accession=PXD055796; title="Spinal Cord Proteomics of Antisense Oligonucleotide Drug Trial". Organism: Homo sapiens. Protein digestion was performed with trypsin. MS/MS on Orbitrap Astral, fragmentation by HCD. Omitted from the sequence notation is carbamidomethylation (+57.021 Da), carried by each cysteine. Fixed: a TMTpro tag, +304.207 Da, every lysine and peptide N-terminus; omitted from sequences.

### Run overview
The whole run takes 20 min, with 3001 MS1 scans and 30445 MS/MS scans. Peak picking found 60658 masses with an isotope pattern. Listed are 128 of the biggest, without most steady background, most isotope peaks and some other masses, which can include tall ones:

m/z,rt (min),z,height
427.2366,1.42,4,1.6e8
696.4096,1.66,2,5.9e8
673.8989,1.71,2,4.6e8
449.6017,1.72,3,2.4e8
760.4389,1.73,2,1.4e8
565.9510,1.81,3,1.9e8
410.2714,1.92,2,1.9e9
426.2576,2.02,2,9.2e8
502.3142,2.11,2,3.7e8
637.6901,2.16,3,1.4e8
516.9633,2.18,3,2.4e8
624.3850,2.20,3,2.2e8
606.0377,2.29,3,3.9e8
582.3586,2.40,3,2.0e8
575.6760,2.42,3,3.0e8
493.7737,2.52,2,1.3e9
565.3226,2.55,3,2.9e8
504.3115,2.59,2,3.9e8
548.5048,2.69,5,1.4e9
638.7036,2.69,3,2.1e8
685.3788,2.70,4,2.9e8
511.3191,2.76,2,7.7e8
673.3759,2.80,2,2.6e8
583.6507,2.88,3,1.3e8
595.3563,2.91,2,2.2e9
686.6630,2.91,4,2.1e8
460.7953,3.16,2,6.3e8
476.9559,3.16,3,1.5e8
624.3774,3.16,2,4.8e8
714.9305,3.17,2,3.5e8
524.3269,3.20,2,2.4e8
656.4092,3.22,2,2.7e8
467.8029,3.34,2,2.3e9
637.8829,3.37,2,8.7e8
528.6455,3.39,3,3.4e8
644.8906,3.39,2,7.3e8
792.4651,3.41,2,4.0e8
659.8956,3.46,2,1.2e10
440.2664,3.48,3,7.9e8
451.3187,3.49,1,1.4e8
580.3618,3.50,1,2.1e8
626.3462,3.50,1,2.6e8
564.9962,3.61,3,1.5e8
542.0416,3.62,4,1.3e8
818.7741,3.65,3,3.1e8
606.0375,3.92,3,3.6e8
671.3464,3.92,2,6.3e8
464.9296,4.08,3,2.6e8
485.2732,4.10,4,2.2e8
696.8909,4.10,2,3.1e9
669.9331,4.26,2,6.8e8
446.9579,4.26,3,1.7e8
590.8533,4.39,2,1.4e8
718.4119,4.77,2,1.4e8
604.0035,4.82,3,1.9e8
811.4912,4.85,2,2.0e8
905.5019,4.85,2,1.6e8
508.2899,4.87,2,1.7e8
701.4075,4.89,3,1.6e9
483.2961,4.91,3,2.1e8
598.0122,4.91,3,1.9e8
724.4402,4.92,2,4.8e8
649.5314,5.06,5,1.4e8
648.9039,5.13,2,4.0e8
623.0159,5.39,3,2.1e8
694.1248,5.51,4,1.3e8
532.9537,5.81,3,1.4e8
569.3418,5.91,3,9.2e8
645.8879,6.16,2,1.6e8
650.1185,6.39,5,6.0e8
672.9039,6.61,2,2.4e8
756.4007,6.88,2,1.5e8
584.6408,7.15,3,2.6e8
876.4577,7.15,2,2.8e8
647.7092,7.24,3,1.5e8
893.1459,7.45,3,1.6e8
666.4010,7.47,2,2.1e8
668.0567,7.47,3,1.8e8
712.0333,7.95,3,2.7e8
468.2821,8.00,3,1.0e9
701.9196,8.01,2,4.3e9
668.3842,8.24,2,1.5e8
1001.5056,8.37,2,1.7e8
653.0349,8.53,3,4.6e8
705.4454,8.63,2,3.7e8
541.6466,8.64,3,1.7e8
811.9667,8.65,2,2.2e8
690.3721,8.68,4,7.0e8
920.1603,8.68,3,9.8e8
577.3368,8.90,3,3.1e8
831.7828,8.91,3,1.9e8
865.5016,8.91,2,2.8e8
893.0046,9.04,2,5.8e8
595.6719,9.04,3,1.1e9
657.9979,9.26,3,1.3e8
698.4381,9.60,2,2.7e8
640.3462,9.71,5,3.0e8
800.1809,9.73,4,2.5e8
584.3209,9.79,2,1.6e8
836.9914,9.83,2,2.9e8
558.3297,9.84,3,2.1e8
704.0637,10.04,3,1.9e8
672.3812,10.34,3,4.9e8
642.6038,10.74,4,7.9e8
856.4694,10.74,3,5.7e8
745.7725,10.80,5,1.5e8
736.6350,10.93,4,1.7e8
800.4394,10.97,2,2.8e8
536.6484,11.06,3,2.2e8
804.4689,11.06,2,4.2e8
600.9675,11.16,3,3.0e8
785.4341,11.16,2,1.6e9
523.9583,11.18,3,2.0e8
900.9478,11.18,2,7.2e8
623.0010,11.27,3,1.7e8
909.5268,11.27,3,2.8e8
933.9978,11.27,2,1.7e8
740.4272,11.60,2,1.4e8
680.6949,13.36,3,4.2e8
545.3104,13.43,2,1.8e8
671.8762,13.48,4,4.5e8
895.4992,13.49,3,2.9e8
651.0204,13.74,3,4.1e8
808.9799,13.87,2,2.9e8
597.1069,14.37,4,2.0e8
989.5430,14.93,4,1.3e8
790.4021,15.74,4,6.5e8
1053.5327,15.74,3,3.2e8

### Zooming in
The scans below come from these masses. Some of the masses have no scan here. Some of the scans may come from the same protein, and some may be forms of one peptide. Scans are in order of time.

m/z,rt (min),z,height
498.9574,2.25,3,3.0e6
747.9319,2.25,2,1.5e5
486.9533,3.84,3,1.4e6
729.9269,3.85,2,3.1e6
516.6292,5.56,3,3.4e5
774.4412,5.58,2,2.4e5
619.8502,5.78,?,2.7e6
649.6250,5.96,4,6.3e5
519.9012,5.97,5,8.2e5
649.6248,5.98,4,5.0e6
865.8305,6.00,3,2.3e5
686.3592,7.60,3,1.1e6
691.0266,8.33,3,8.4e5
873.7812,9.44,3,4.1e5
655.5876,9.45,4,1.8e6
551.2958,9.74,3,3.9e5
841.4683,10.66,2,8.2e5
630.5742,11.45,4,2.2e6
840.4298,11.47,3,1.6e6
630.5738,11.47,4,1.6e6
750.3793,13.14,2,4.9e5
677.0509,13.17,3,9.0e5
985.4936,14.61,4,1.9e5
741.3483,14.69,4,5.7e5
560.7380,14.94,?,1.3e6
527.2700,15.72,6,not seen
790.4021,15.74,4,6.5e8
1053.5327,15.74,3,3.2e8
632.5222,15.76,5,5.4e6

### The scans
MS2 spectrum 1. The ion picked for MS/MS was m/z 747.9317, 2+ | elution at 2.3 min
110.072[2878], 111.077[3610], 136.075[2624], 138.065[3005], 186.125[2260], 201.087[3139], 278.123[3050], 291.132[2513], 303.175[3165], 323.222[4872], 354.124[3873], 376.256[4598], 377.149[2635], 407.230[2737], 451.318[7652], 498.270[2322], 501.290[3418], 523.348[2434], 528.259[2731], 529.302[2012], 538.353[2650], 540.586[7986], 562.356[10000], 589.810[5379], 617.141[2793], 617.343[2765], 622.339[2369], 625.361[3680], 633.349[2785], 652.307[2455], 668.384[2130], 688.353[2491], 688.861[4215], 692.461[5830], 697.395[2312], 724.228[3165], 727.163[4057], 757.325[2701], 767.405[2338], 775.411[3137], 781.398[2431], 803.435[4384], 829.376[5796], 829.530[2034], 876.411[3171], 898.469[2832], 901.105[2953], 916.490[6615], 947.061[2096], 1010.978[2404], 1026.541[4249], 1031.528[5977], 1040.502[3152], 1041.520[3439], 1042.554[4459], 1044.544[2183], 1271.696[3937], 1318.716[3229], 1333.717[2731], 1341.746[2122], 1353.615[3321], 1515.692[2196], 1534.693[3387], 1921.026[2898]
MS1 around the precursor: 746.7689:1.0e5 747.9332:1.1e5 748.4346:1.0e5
Peaks accounted for: [(110.072, "H immonium"), (451.318, "y1"), (562.356, "y2-NH3"), (692.461, "y3"), (829.530, "y4"), (898.469, "b5-H2O"), (916.490, "b5"), (1026.541, "b6-H2O"), (1044.544, "b6")]
Suggested sequence: EMTHLQK [0.95]

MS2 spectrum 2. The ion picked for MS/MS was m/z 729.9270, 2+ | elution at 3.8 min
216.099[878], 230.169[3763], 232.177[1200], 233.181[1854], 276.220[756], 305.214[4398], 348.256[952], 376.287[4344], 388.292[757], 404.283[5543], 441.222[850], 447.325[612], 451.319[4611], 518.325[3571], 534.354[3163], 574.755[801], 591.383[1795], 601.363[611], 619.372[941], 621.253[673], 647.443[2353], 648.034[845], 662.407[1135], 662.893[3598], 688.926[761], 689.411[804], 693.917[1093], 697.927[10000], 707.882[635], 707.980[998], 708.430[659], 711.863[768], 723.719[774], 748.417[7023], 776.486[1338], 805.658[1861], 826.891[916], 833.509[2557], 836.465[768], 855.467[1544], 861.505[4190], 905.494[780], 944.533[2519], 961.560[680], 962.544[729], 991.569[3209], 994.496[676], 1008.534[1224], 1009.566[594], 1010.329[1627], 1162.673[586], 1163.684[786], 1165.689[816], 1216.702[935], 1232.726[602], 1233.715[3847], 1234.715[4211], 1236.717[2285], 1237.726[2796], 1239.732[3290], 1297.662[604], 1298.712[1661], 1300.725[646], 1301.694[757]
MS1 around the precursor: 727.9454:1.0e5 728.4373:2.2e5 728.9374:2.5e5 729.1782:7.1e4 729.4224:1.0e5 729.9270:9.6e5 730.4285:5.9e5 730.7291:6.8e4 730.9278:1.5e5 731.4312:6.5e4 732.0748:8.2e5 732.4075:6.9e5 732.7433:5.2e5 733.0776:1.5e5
Peaks accounted for: [(305.214, "whole tag"), (376.287, "a1"), (404.283, "b1"), (451.319, "y1"), (518.325, "b2"), (534.354, "y2-CH4SO"), (591.383, "a3"), (601.363, "b3-H2O"), (619.372, "b3"), (647.443, "y3-CH4SO"), (697.927, "p-CH4SO 2+"), (748.417, "b4"), (776.486, "y4-CH4SO"), (833.509, "a5"), (861.505, "b5"), (944.533, "b6-CH4SO"), (991.569, "y6-CH4SO"), (1008.534, "b6")]
Suggested sequence: VNTELM[Oxidation]K [0.99]

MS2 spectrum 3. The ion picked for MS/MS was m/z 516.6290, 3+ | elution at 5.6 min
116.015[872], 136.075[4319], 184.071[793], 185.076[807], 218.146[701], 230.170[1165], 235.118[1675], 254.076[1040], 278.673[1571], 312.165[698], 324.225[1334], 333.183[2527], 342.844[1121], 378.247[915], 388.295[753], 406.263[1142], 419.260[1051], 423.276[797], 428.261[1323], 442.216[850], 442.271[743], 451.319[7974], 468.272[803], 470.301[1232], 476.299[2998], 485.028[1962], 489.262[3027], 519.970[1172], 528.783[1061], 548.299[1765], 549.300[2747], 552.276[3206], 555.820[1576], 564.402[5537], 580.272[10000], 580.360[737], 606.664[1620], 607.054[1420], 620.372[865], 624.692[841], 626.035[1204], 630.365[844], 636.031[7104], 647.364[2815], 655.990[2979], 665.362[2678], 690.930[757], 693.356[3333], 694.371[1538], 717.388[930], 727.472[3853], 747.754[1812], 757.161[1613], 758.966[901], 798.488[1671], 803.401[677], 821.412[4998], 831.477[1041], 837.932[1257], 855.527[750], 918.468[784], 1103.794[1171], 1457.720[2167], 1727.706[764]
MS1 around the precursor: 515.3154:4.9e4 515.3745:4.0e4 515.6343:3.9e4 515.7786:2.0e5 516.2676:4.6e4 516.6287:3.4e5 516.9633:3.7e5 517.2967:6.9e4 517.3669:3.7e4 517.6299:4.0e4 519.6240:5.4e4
Peaks accounted for: [(136.075, "Y immonium"), (428.261, "y4 2+"), (451.319, "y1"), (476.299, "y5-NH3 2+"), (552.276, "a2"), (564.402, "y2"), (580.272, "b2"), (665.362, "a3"), (693.356, "b3"), (727.472, "y3"), (803.401, "b4-H2O"), (821.412, "b4"), (855.527, "y4")]
Suggested sequence: DCIQYIK [0.98]

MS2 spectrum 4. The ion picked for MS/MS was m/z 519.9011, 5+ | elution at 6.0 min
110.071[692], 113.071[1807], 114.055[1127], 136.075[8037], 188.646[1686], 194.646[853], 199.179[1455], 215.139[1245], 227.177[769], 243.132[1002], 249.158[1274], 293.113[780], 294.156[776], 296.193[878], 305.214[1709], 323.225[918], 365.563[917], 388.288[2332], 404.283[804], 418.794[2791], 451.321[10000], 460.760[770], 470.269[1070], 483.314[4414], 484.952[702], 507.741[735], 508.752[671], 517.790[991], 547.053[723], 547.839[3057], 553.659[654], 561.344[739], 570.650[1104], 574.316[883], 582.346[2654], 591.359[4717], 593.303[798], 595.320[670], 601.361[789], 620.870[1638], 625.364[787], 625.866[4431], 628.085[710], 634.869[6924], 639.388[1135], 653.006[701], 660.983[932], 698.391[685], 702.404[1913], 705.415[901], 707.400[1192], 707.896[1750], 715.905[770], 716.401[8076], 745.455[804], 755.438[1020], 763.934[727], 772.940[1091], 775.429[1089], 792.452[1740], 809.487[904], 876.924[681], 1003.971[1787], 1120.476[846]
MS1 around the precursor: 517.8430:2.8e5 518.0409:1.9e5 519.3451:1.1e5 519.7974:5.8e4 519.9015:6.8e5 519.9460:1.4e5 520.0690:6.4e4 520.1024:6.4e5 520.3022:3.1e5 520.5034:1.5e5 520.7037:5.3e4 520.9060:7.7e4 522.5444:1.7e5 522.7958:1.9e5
Peaks accounted for: [(136.075, "Y immonium"), (199.179, "int(IL-CO)"), (215.139, "int(LE-CO)"), (227.177, "int(IL)"), (243.132, "int(LE)"), (296.193, "y2-NH3 2+"), (305.214, "whole tag"), (404.283, "b1"), (418.794, "b2 2+"), (451.321, "y1"), (460.760, "y5-H2O 2+"), (483.314, "b3 2+"), (517.790, "y6-NH3 2+"), (547.839, "b4 2+"), (582.346, "b5-H2O 2+"), (591.359, "b5 2+"), (625.866, "b6-H2O 2+"), (634.869, "b6 2+"), (705.415, "y3-NH3"), (707.400, "b7-H2O 2+"), (707.896, "y9 2+"), (716.401, "b7 2+"), (763.934, "b8-H2O 2+"), (772.940, "b8 2+"), (792.452, "y4-NH3"), (809.487, "y4")]
Suggested sequence: VKEESSYILESNR[Deamidated]K [0.95] or VKEESSYILESN[Deamidated]RK [0.05]

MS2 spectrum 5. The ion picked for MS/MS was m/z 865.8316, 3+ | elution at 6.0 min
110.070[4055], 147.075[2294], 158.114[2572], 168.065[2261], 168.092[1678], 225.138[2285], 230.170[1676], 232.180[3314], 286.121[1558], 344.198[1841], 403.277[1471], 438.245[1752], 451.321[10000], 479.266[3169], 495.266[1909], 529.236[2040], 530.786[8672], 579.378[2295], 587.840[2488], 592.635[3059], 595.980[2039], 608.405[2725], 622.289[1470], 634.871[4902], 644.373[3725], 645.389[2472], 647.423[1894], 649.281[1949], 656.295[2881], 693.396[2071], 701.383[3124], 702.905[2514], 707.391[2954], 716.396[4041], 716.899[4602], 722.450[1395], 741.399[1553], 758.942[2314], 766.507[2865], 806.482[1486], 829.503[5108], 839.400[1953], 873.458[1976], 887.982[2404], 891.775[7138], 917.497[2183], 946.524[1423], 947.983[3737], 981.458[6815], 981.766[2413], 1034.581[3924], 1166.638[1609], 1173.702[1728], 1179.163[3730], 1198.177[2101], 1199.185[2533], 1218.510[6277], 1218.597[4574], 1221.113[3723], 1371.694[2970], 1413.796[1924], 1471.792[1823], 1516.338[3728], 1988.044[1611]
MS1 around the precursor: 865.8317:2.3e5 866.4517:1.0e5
Peaks accounted for: [(451.321, "y1"), (634.871, "b6 2+"), (707.391, "b7-H2O 2+"), (716.396, "b7 2+"), (716.899, "b7 2+ 13C"), (722.450, "y3"), (1034.581, "y6-NH3"), (1413.796, "b7-H2O")]
Suggested sequence: VKEESSYILESN[Deamidated]RK [0.20] or ALARFAQEAEAARVDLQK [0.20]

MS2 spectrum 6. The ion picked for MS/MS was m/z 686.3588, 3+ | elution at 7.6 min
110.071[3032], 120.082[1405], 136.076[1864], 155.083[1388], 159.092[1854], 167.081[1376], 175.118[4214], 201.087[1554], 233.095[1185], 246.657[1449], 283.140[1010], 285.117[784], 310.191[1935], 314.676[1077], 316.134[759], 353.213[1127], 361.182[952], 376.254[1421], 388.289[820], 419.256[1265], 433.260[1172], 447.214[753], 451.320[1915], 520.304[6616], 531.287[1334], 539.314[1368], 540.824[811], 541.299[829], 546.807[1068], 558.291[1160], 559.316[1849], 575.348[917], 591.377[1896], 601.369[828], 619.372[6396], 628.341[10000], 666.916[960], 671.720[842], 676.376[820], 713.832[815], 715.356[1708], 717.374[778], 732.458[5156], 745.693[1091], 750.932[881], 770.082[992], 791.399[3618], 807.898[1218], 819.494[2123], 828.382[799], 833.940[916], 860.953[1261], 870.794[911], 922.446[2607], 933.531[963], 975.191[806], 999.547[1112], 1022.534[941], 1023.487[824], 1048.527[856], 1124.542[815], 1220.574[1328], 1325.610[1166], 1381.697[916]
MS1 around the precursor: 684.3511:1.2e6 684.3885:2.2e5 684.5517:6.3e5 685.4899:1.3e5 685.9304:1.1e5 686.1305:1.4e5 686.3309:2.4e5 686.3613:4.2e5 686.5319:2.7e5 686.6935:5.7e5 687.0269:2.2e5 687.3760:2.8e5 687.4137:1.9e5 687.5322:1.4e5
Peaks accounted for: [(136.076, "Y immonium"), (175.118, "y1"), (233.095, "int(TM)"), (314.676, "y6 2+"), (361.182, "y3"), (419.256, "b1"), (520.304, "b2"), (531.287, "y5"), (591.377, "a3"), (601.369, "b3-H2O"), (619.372, "b3"), (628.341, "y6"), (732.458, "b4"), (791.399, "y7"), (819.494, "b5"), (922.446, "y8"), (933.531, "b7"), (1023.487, "y9"), (1124.542, "y10"), (1220.574, "y12-H2O"), (1325.610, "y13")]
Suggested sequence: NTVLSGGTTMYPGIADR [0.99]

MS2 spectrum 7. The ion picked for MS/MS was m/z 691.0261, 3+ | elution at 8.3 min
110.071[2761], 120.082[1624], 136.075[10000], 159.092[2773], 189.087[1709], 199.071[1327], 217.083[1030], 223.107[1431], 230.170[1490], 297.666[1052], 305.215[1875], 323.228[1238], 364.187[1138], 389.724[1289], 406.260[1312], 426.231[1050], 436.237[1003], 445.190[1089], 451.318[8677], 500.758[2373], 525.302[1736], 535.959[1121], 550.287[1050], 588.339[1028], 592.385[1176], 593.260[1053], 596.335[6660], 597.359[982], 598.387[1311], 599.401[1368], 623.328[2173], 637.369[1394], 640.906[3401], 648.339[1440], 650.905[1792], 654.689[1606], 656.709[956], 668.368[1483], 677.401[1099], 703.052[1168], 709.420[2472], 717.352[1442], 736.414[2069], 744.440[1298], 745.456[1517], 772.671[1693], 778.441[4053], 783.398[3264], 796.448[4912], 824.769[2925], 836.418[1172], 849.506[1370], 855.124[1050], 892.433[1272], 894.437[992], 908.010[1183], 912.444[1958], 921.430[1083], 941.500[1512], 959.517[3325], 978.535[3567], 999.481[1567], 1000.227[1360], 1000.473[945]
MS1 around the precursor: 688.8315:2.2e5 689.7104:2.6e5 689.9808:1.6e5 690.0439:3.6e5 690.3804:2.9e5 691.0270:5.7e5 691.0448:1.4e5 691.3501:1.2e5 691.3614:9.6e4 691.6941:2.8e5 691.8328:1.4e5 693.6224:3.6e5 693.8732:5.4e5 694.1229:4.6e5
Peaks accounted for: [(136.075, "Y immonium"), (189.087, "int(SE-CO)"), (199.071, "int(SE-H2O)"), (217.083, "int(SE)"), (297.666, "y2-NH3 2+"), (305.215, "whole tag"), (364.187, "int(LSY)"), (445.190, "int(LSED)"), (451.318, "y1"), (525.302, "b2"), (596.335, "b3"), (668.368, "y3"), (709.420, "b4"), (778.441, "b5-H2O"), (783.398, "y4"), (796.448, "b5"), (894.437, "y5-H2O"), (912.444, "y5"), (941.500, "b6-H2O"), (959.517, "b6"), (999.481, "y6")]
Suggested sequence: GYALSYLSEDGCK [0.99]

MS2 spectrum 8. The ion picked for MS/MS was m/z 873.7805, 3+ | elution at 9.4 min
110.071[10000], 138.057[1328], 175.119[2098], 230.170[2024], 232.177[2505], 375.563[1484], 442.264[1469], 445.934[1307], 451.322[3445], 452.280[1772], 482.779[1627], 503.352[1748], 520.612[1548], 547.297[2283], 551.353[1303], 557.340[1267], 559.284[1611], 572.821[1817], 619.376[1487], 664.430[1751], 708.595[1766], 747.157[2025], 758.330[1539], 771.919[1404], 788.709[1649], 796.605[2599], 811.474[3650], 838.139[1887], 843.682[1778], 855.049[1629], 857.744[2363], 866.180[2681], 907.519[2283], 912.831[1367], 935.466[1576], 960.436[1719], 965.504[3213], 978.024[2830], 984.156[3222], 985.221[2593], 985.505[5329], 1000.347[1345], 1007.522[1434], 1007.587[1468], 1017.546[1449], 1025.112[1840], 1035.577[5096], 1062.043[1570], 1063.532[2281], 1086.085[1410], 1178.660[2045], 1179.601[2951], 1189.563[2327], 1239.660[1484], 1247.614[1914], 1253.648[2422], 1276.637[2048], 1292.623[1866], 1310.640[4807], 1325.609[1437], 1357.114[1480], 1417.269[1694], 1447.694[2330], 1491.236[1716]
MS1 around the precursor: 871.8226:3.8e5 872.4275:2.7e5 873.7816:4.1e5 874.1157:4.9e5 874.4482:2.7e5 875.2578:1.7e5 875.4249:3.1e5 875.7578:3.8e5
Peaks accounted for: [(110.071, "H immonium"), (175.119, "y1"), (452.280, "b1"), (551.353, "b2"), (664.430, "b3"), (907.519, "b5"), (965.504, "y8"), (1007.587, "a7"), (1035.577, "b7"), (1179.601, "y10"), (1292.623, "y11-H2O"), (1310.640, "y11"), (1447.694, "y12")]
Suggested sequence: FVLQDGAHHMVDSNEISFIR [0.99]

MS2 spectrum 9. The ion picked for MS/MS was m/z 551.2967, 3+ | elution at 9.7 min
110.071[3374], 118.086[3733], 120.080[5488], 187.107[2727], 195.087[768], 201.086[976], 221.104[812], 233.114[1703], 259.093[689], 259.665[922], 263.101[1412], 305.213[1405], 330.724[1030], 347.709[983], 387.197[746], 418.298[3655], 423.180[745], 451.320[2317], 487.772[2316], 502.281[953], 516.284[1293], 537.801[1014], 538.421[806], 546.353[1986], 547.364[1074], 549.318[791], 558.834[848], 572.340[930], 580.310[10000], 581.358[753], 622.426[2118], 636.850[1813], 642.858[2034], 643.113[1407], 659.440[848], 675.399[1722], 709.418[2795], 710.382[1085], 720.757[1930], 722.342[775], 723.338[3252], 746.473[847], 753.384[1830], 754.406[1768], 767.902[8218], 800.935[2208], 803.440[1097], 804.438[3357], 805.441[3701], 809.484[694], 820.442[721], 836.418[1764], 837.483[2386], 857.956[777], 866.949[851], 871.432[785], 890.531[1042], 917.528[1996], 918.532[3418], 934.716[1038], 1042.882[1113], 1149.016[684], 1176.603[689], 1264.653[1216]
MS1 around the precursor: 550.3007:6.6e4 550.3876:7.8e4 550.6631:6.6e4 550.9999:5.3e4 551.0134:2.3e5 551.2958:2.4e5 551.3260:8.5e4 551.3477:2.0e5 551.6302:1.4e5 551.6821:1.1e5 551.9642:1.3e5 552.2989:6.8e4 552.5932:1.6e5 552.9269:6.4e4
Peaks accounted for: [(110.071, "H immonium"), (118.086, "y1"), (120.080, "F immonium"), (195.087, "int(HG)"), (233.114, "y2"), (263.101, "int(FD)"), (305.213, "whole tag"), (418.298, "b1"), (487.772, "b5 2+"), (516.284, "b6 2+"), (580.310, "b8 2+"), (581.358, "b2"), (636.850, "b9 2+"), (709.418, "b3"), (710.382, "b10 2+"), (767.902, "b11 2+"), (809.484, "a4"), (820.442, "b4-NH3"), (837.483, "b4")]
Suggested sequence: LYQQHGAGLFDV [0.99]

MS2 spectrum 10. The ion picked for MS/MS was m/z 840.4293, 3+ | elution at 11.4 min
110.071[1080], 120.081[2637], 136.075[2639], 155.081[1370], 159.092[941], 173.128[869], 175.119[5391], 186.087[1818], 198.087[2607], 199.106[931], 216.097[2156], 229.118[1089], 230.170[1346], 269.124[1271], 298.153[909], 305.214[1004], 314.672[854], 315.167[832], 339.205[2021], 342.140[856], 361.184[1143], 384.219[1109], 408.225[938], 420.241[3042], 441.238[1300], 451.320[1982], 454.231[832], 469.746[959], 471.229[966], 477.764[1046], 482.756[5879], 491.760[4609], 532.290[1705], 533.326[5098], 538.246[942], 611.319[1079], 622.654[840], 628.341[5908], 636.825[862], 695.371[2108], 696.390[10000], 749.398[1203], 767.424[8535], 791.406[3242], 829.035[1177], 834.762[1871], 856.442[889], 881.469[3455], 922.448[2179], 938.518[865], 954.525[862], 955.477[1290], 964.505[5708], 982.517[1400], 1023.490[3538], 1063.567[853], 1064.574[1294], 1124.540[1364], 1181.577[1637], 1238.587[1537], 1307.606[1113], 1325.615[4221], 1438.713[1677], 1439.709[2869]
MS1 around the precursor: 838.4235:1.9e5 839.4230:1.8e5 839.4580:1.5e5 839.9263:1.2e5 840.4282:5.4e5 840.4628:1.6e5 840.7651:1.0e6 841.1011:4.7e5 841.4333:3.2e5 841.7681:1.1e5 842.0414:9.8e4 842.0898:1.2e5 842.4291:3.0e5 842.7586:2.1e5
Compared with scan 6, the neutral mass is about 462.21 Da heavier. Shared peaks include scan 6's y3, y6, y6 2+, y7, y8, y9, y10 and y13. Shifted by that mass: scan 6's b1 to 881.469 (b5 here), b2 to 982.517 (b6 here).
Peaks accounted for: [(136.075, "Y immonium"), (155.081, "int(PG)"), (175.119, "y1"), (186.087, "int(AN)"), (198.087, "int(NT-H2O)"), (216.097, "int(NT)"), (305.214, "whole tag"), (314.672, "y6 2+"), (315.167, "int(NTV)"), (339.205, "int(PGIA)"), (361.184, "y3"), (420.241, "b1"), (454.231, "int(PGIAD)"), (533.326, "b2"), (611.319, "y6-NH3"), (628.341, "y6"), (696.390, "b3"), (767.424, "b4"), (791.406, "y7"), (834.762, "p-NH3 3+"), (881.469, "b5"), (922.448, "y8"), (954.525, "a6"), (964.505, "b6-H2O"), (982.517, "b6"), (1023.490, "y9"), (1063.567, "b7-H2O"), (1124.540, "y10"), (1238.587, "y12"), (1307.606, "y13-H2O"), (1325.615, "y13"), (1438.713, "y14"), (1439.709, "y14 13C")]
Suggested sequence: DLYANTVLSGGTTMYPGIADR [0.99]

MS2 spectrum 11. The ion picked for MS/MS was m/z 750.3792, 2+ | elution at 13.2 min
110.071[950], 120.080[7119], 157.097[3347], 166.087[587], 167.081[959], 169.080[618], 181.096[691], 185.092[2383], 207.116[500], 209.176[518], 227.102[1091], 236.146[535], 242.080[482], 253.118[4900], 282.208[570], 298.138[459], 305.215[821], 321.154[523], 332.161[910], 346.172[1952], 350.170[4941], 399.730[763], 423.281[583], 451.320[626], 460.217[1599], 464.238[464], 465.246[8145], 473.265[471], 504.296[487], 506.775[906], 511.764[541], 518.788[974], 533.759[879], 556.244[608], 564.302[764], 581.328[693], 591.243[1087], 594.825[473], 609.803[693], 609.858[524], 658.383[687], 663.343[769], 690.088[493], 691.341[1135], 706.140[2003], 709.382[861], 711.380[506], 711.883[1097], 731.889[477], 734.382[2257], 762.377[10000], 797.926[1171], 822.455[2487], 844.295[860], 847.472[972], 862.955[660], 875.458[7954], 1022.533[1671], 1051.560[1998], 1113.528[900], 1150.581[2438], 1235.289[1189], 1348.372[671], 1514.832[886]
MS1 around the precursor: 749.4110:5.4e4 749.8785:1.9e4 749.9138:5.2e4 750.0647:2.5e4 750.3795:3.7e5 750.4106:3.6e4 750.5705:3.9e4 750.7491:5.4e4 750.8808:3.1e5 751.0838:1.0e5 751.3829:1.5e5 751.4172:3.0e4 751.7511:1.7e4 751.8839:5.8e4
Peaks accounted for: [(120.080, "F immonium"), (157.097, "int(PS-CO)"), (166.087, "y1"), (167.081, "int(PS-H2O)"), (185.092, "int(PS)"), (227.102, "int(PE)"), (253.118, "y2"), (298.138, "int(PEA)"), (305.215, "whole tag"), (332.161, "y3-H2O"), (350.170, "y3"), (460.217, "y4-H2O"), (465.246, "b1"), (663.343, "a3"), (691.341, "b3"), (734.382, "a4"), (762.377, "b4"), (875.458, "b5"), (1022.533, "b6"), (1150.581, "b7")]
Suggested sequence: CPEALFQPSF [0.80] or CPEAIFQPSF [0.20]

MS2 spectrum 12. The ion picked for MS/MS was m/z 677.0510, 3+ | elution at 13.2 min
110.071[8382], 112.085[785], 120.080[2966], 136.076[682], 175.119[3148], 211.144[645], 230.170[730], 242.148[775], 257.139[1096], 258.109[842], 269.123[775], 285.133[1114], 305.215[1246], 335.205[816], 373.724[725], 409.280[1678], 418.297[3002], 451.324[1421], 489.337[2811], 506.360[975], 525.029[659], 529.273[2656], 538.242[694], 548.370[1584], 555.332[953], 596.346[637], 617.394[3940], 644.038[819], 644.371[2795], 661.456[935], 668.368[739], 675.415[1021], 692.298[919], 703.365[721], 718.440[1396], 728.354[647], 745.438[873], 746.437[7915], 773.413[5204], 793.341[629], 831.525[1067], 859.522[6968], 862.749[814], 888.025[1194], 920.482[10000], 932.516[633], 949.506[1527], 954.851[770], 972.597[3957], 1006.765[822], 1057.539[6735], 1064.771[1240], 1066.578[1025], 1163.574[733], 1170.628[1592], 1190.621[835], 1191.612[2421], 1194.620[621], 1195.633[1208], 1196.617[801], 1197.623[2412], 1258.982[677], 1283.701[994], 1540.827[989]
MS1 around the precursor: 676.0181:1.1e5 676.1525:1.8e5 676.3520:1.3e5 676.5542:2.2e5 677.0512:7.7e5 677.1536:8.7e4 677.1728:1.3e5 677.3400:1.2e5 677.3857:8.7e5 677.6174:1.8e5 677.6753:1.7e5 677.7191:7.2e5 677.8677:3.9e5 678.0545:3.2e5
Peaks accounted for: [(110.071, "H immonium"), (112.085, "R-NH3 immonium"), (120.080, "F immonium"), (175.119, "y1"), (242.148, "int(LQ)"), (257.139, "y4-H2O 2+"), (258.109, "int(QE)"), (285.133, "int(HF)"), (305.215, "whole tag"), (418.297, "b1"), (489.337, "b2"), (529.273, "y8 2+"), (555.332, "b7 2+"), (617.394, "b3"), (644.371, "y5"), (718.440, "a4"), (746.437, "b4"), (773.413, "y6"), (831.525, "a5"), (859.522, "b5"), (920.482, "y7"), (972.597, "b6"), (1057.539, "y8"), (1170.628, "y9"), (1283.701, "y10"), (1540.827, "y12")]
Suggested sequence: LAQELIHFELQVER [0.99]

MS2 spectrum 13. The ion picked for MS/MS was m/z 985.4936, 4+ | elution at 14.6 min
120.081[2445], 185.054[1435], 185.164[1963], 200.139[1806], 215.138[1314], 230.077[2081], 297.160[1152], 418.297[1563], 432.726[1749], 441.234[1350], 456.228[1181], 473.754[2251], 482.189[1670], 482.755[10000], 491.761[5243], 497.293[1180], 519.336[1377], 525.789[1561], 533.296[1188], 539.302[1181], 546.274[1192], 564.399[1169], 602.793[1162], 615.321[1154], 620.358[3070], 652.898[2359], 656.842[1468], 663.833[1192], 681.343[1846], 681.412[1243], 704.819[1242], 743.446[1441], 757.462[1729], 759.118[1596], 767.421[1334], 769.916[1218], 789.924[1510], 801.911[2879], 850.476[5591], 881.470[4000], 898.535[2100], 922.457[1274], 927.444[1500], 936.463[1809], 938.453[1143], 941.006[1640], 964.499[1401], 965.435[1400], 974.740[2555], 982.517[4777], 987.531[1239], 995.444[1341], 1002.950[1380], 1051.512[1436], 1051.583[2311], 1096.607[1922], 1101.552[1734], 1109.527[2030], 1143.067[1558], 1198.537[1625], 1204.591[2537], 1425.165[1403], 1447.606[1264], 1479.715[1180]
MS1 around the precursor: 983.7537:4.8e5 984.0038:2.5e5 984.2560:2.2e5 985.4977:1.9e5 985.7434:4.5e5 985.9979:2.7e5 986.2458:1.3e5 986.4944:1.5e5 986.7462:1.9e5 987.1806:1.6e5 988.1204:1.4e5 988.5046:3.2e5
Peaks accounted for: [(120.081, "F immonium"), (602.793, "y8 2+"), (620.358, "b3"), (767.421, "b4"), (801.911, "y11 2+"), (850.476, "y5"), (881.470, "b5"), (938.453, "y14 2+"), (964.499, "b6-H2O"), (982.517, "b6"), (987.531, "y6"), (1051.512, "y16 2+"), (1204.591, "y8")]
Suggested sequence: SLDFNTLVDNISVDPETGDLWVGCHPNGMK [0.90]

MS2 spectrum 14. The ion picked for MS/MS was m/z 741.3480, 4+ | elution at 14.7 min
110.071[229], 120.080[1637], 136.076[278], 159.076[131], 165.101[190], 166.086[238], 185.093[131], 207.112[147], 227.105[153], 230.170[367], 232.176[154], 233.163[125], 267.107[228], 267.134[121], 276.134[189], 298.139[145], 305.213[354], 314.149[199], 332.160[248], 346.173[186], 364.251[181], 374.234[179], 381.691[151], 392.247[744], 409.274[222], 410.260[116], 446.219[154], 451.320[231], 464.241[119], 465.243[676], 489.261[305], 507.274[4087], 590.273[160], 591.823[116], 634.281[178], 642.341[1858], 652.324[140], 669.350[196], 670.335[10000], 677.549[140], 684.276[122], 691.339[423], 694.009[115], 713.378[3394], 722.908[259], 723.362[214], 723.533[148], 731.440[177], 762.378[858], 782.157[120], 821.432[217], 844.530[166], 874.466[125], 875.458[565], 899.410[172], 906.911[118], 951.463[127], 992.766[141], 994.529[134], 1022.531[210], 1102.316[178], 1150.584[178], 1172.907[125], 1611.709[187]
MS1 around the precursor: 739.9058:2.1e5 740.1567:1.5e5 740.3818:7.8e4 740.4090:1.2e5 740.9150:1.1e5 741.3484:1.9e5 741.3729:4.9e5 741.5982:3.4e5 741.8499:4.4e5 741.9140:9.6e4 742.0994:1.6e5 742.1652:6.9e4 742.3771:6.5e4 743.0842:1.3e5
Peaks accounted for: [(110.071, "H immonium"), (120.080, "F immonium"), (166.086, "y1"), (267.134, "y2"), (305.213, "whole tag"), (465.243, "b1"), (634.281, "y5"), (691.339, "b3"), (762.378, "b4"), (875.458, "b5"), (906.911, "y16 2+"), (994.529, "a6"), (1022.531, "b6"), (1150.584, "b7")]
Suggested sequence: CPEALFQPSFLGMESCGIHETTF [0.90]

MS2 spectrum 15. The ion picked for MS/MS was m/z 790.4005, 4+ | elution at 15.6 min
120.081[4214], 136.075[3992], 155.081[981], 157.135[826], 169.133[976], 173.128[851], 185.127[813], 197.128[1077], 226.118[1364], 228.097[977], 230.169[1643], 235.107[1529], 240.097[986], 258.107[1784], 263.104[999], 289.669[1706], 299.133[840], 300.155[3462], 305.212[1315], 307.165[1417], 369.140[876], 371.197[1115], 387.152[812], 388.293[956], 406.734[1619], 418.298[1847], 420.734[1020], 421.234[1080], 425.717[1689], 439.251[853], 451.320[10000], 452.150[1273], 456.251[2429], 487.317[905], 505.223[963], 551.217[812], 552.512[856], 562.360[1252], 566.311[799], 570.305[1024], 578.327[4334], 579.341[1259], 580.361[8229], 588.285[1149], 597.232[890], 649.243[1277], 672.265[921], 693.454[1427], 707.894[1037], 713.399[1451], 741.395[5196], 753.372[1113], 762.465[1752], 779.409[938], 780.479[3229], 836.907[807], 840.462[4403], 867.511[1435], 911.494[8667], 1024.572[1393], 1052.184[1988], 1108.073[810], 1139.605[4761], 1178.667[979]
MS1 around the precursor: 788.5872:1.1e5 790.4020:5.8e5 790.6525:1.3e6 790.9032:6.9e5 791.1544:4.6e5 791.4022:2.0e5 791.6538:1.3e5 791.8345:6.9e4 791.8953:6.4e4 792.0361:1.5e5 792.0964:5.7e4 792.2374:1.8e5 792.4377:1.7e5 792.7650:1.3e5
Peaks accounted for: [(120.081, "F immonium"), (136.075, "Y immonium"), (157.135, "int(AL-CO)"), (185.127, "int(AL)"), (235.107, "int(DF-CO)"), (240.097, "int(EQ-H2O)"), (258.107, "int(EQ)"), (263.104, "int(DF)"), (300.155, "int(ALD)"), (305.212, "whole tag"), (369.140, "int(EQE-H2O)"), (387.152, "int(EQE)"), (418.298, "b1"), (451.320, "y1"), (562.360, "y2-H2O"), (578.327, "b2"), (580.361, "y2"), (693.454, "y3"), (713.399, "a3"), (741.395, "b3"), (762.465, "y4-H2O"), (780.479, "y4"), (840.462, "b4"), (867.511, "y5"), (911.494, "b5"), (1024.572, "b6"), (1139.605, "b7")]
Suggested sequence: LCYVALDFEQEMATAASSSSLEK [0.99]

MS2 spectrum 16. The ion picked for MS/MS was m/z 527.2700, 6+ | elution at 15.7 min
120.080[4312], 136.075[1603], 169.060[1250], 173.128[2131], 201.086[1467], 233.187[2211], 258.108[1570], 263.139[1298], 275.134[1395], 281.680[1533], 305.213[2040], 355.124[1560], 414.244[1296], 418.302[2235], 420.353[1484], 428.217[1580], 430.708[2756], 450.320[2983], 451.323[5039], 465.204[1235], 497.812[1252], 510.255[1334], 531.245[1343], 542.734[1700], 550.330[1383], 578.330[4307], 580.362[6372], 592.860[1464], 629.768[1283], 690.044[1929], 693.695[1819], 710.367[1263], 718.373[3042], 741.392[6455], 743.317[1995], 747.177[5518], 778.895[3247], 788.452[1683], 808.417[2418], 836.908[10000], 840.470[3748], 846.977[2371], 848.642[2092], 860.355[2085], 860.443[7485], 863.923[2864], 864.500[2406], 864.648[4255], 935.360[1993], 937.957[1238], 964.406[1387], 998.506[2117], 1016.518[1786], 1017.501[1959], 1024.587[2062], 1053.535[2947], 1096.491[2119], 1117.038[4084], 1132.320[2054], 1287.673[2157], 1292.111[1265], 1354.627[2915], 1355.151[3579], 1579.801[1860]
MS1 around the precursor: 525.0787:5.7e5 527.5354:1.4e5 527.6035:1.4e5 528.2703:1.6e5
Same neutral mass as scan 15, in a different charge state and at about the same time. Shared peaks include scan 15's b1, b2, b3, b4, b6, y1 and y2.
Peaks accounted for: [(120.080, "F immonium"), (136.075, "Y immonium"), (281.680, "y2-H2O 2+"), (418.302, "b1"), (451.323, "y1"), (550.330, "a2"), (578.330, "b2"), (580.362, "y2"), (741.392, "b3"), (808.417, "y13 2+"), (840.470, "b4"), (863.923, "y14-NH3 2+"), (1024.587, "b6"), (1053.535, "p 3+"), (1579.801, "p 2+")]
Suggested sequence: LCYVALDFEQEMATAASSSSLEK [0.90]

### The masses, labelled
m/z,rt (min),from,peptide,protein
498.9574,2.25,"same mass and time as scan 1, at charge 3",EMTHLQK,SMC1A
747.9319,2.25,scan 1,EMTHLQK,SMC1A
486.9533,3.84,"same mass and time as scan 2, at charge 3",VNTELM[Oxidation]K,TPP1
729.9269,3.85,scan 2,VNTELM[Oxidation]K,TPP1
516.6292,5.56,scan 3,DCIQYIK,SMC1A
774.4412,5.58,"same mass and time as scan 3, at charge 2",DCIQYIK,SMC1A
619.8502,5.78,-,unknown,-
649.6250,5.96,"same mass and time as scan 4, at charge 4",VKEESSYILESNR[Deamidated]K (site uncertain),RUFY3 (or a close relative)
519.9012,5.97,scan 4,VKEESSYILESNR[Deamidated]K (site uncertain),RUFY3 (or a close relative)
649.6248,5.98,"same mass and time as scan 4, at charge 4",VKEESSYILESNR[Deamidated]K (site uncertain),RUFY3 (or a close relative)
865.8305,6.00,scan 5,VKEESSYILESN[Deamidated]RK (only a guess),"RUFY3 (or a close relative), if the peptide is right"
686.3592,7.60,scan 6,NTVLSGGTTMYPGIADR,ACTG1 (or a close relative)
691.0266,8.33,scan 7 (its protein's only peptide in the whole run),GYALSYLSEDGCK,SH2D4A (rests on one peptide)
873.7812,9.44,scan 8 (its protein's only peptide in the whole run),FVLQDGAHHMVDSNEISFIR,GFM1 (rests on one peptide)
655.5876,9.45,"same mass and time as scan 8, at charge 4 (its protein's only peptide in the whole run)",FVLQDGAHHMVDSNEISFIR,GFM1 (rests on one peptide)
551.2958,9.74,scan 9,LYQQHGAGLFDV,TPP1
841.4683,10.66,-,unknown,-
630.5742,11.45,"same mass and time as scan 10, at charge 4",DLYANTVLSGGTTMYPGIADR,ACTG1 (or a close relative)
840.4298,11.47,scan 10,DLYANTVLSGGTTMYPGIADR,ACTG1 (or a close relative)
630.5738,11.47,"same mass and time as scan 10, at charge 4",DLYANTVLSGGTTMYPGIADR,ACTG1 (or a close relative)
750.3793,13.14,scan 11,CPEALFQPSF (I or L uncertain),ACTG1 (or a close relative)
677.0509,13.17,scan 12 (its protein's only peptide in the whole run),LAQELIHFELQVER,ARHGAP44 (rests on one peptide)
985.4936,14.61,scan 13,SLDFNTLVDNISVDPETGDLWVGCHPNGMK,PON1
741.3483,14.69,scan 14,CPEALFQPSFLGMESCGIHETTF,ACTG1 (or a close relative)
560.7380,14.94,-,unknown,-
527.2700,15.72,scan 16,LCYVALDFEQEMATAASSSSLEK,ACTG1 (or a close relative)
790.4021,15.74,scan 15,LCYVALDFEQEMATAASSSSLEK,ACTG1 (or a close relative)
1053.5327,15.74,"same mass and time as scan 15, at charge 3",LCYVALDFEQEMATAASSSSLEK,ACTG1 (or a close relative)
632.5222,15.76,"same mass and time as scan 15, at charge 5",LCYVALDFEQEMATAASSSSLEK,ACTG1 (or a close relative)

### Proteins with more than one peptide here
- Scans 1 and 3: 2 peptides of Structural maintenance of chromosomes protein 1A (SMC1A, Q14683). These scans cover residues 555-561 and 904-910 of its 1233 residues.
- Scans 2 and 9: 2 peptides of Tripeptidyl-peptidase 1 (TPP1, O14773). These scans cover residues 340-346 and 507-518 of its 563 residues.
- Scans 6, 10, 11, 14, 15 and 16: 5 peptides of Actin, cytoplasmic 2 (ACTG1, P63261). These scans cover residues 216-238, 257-279 and 292-312 of its 375 residues. Each could also come from a close relative.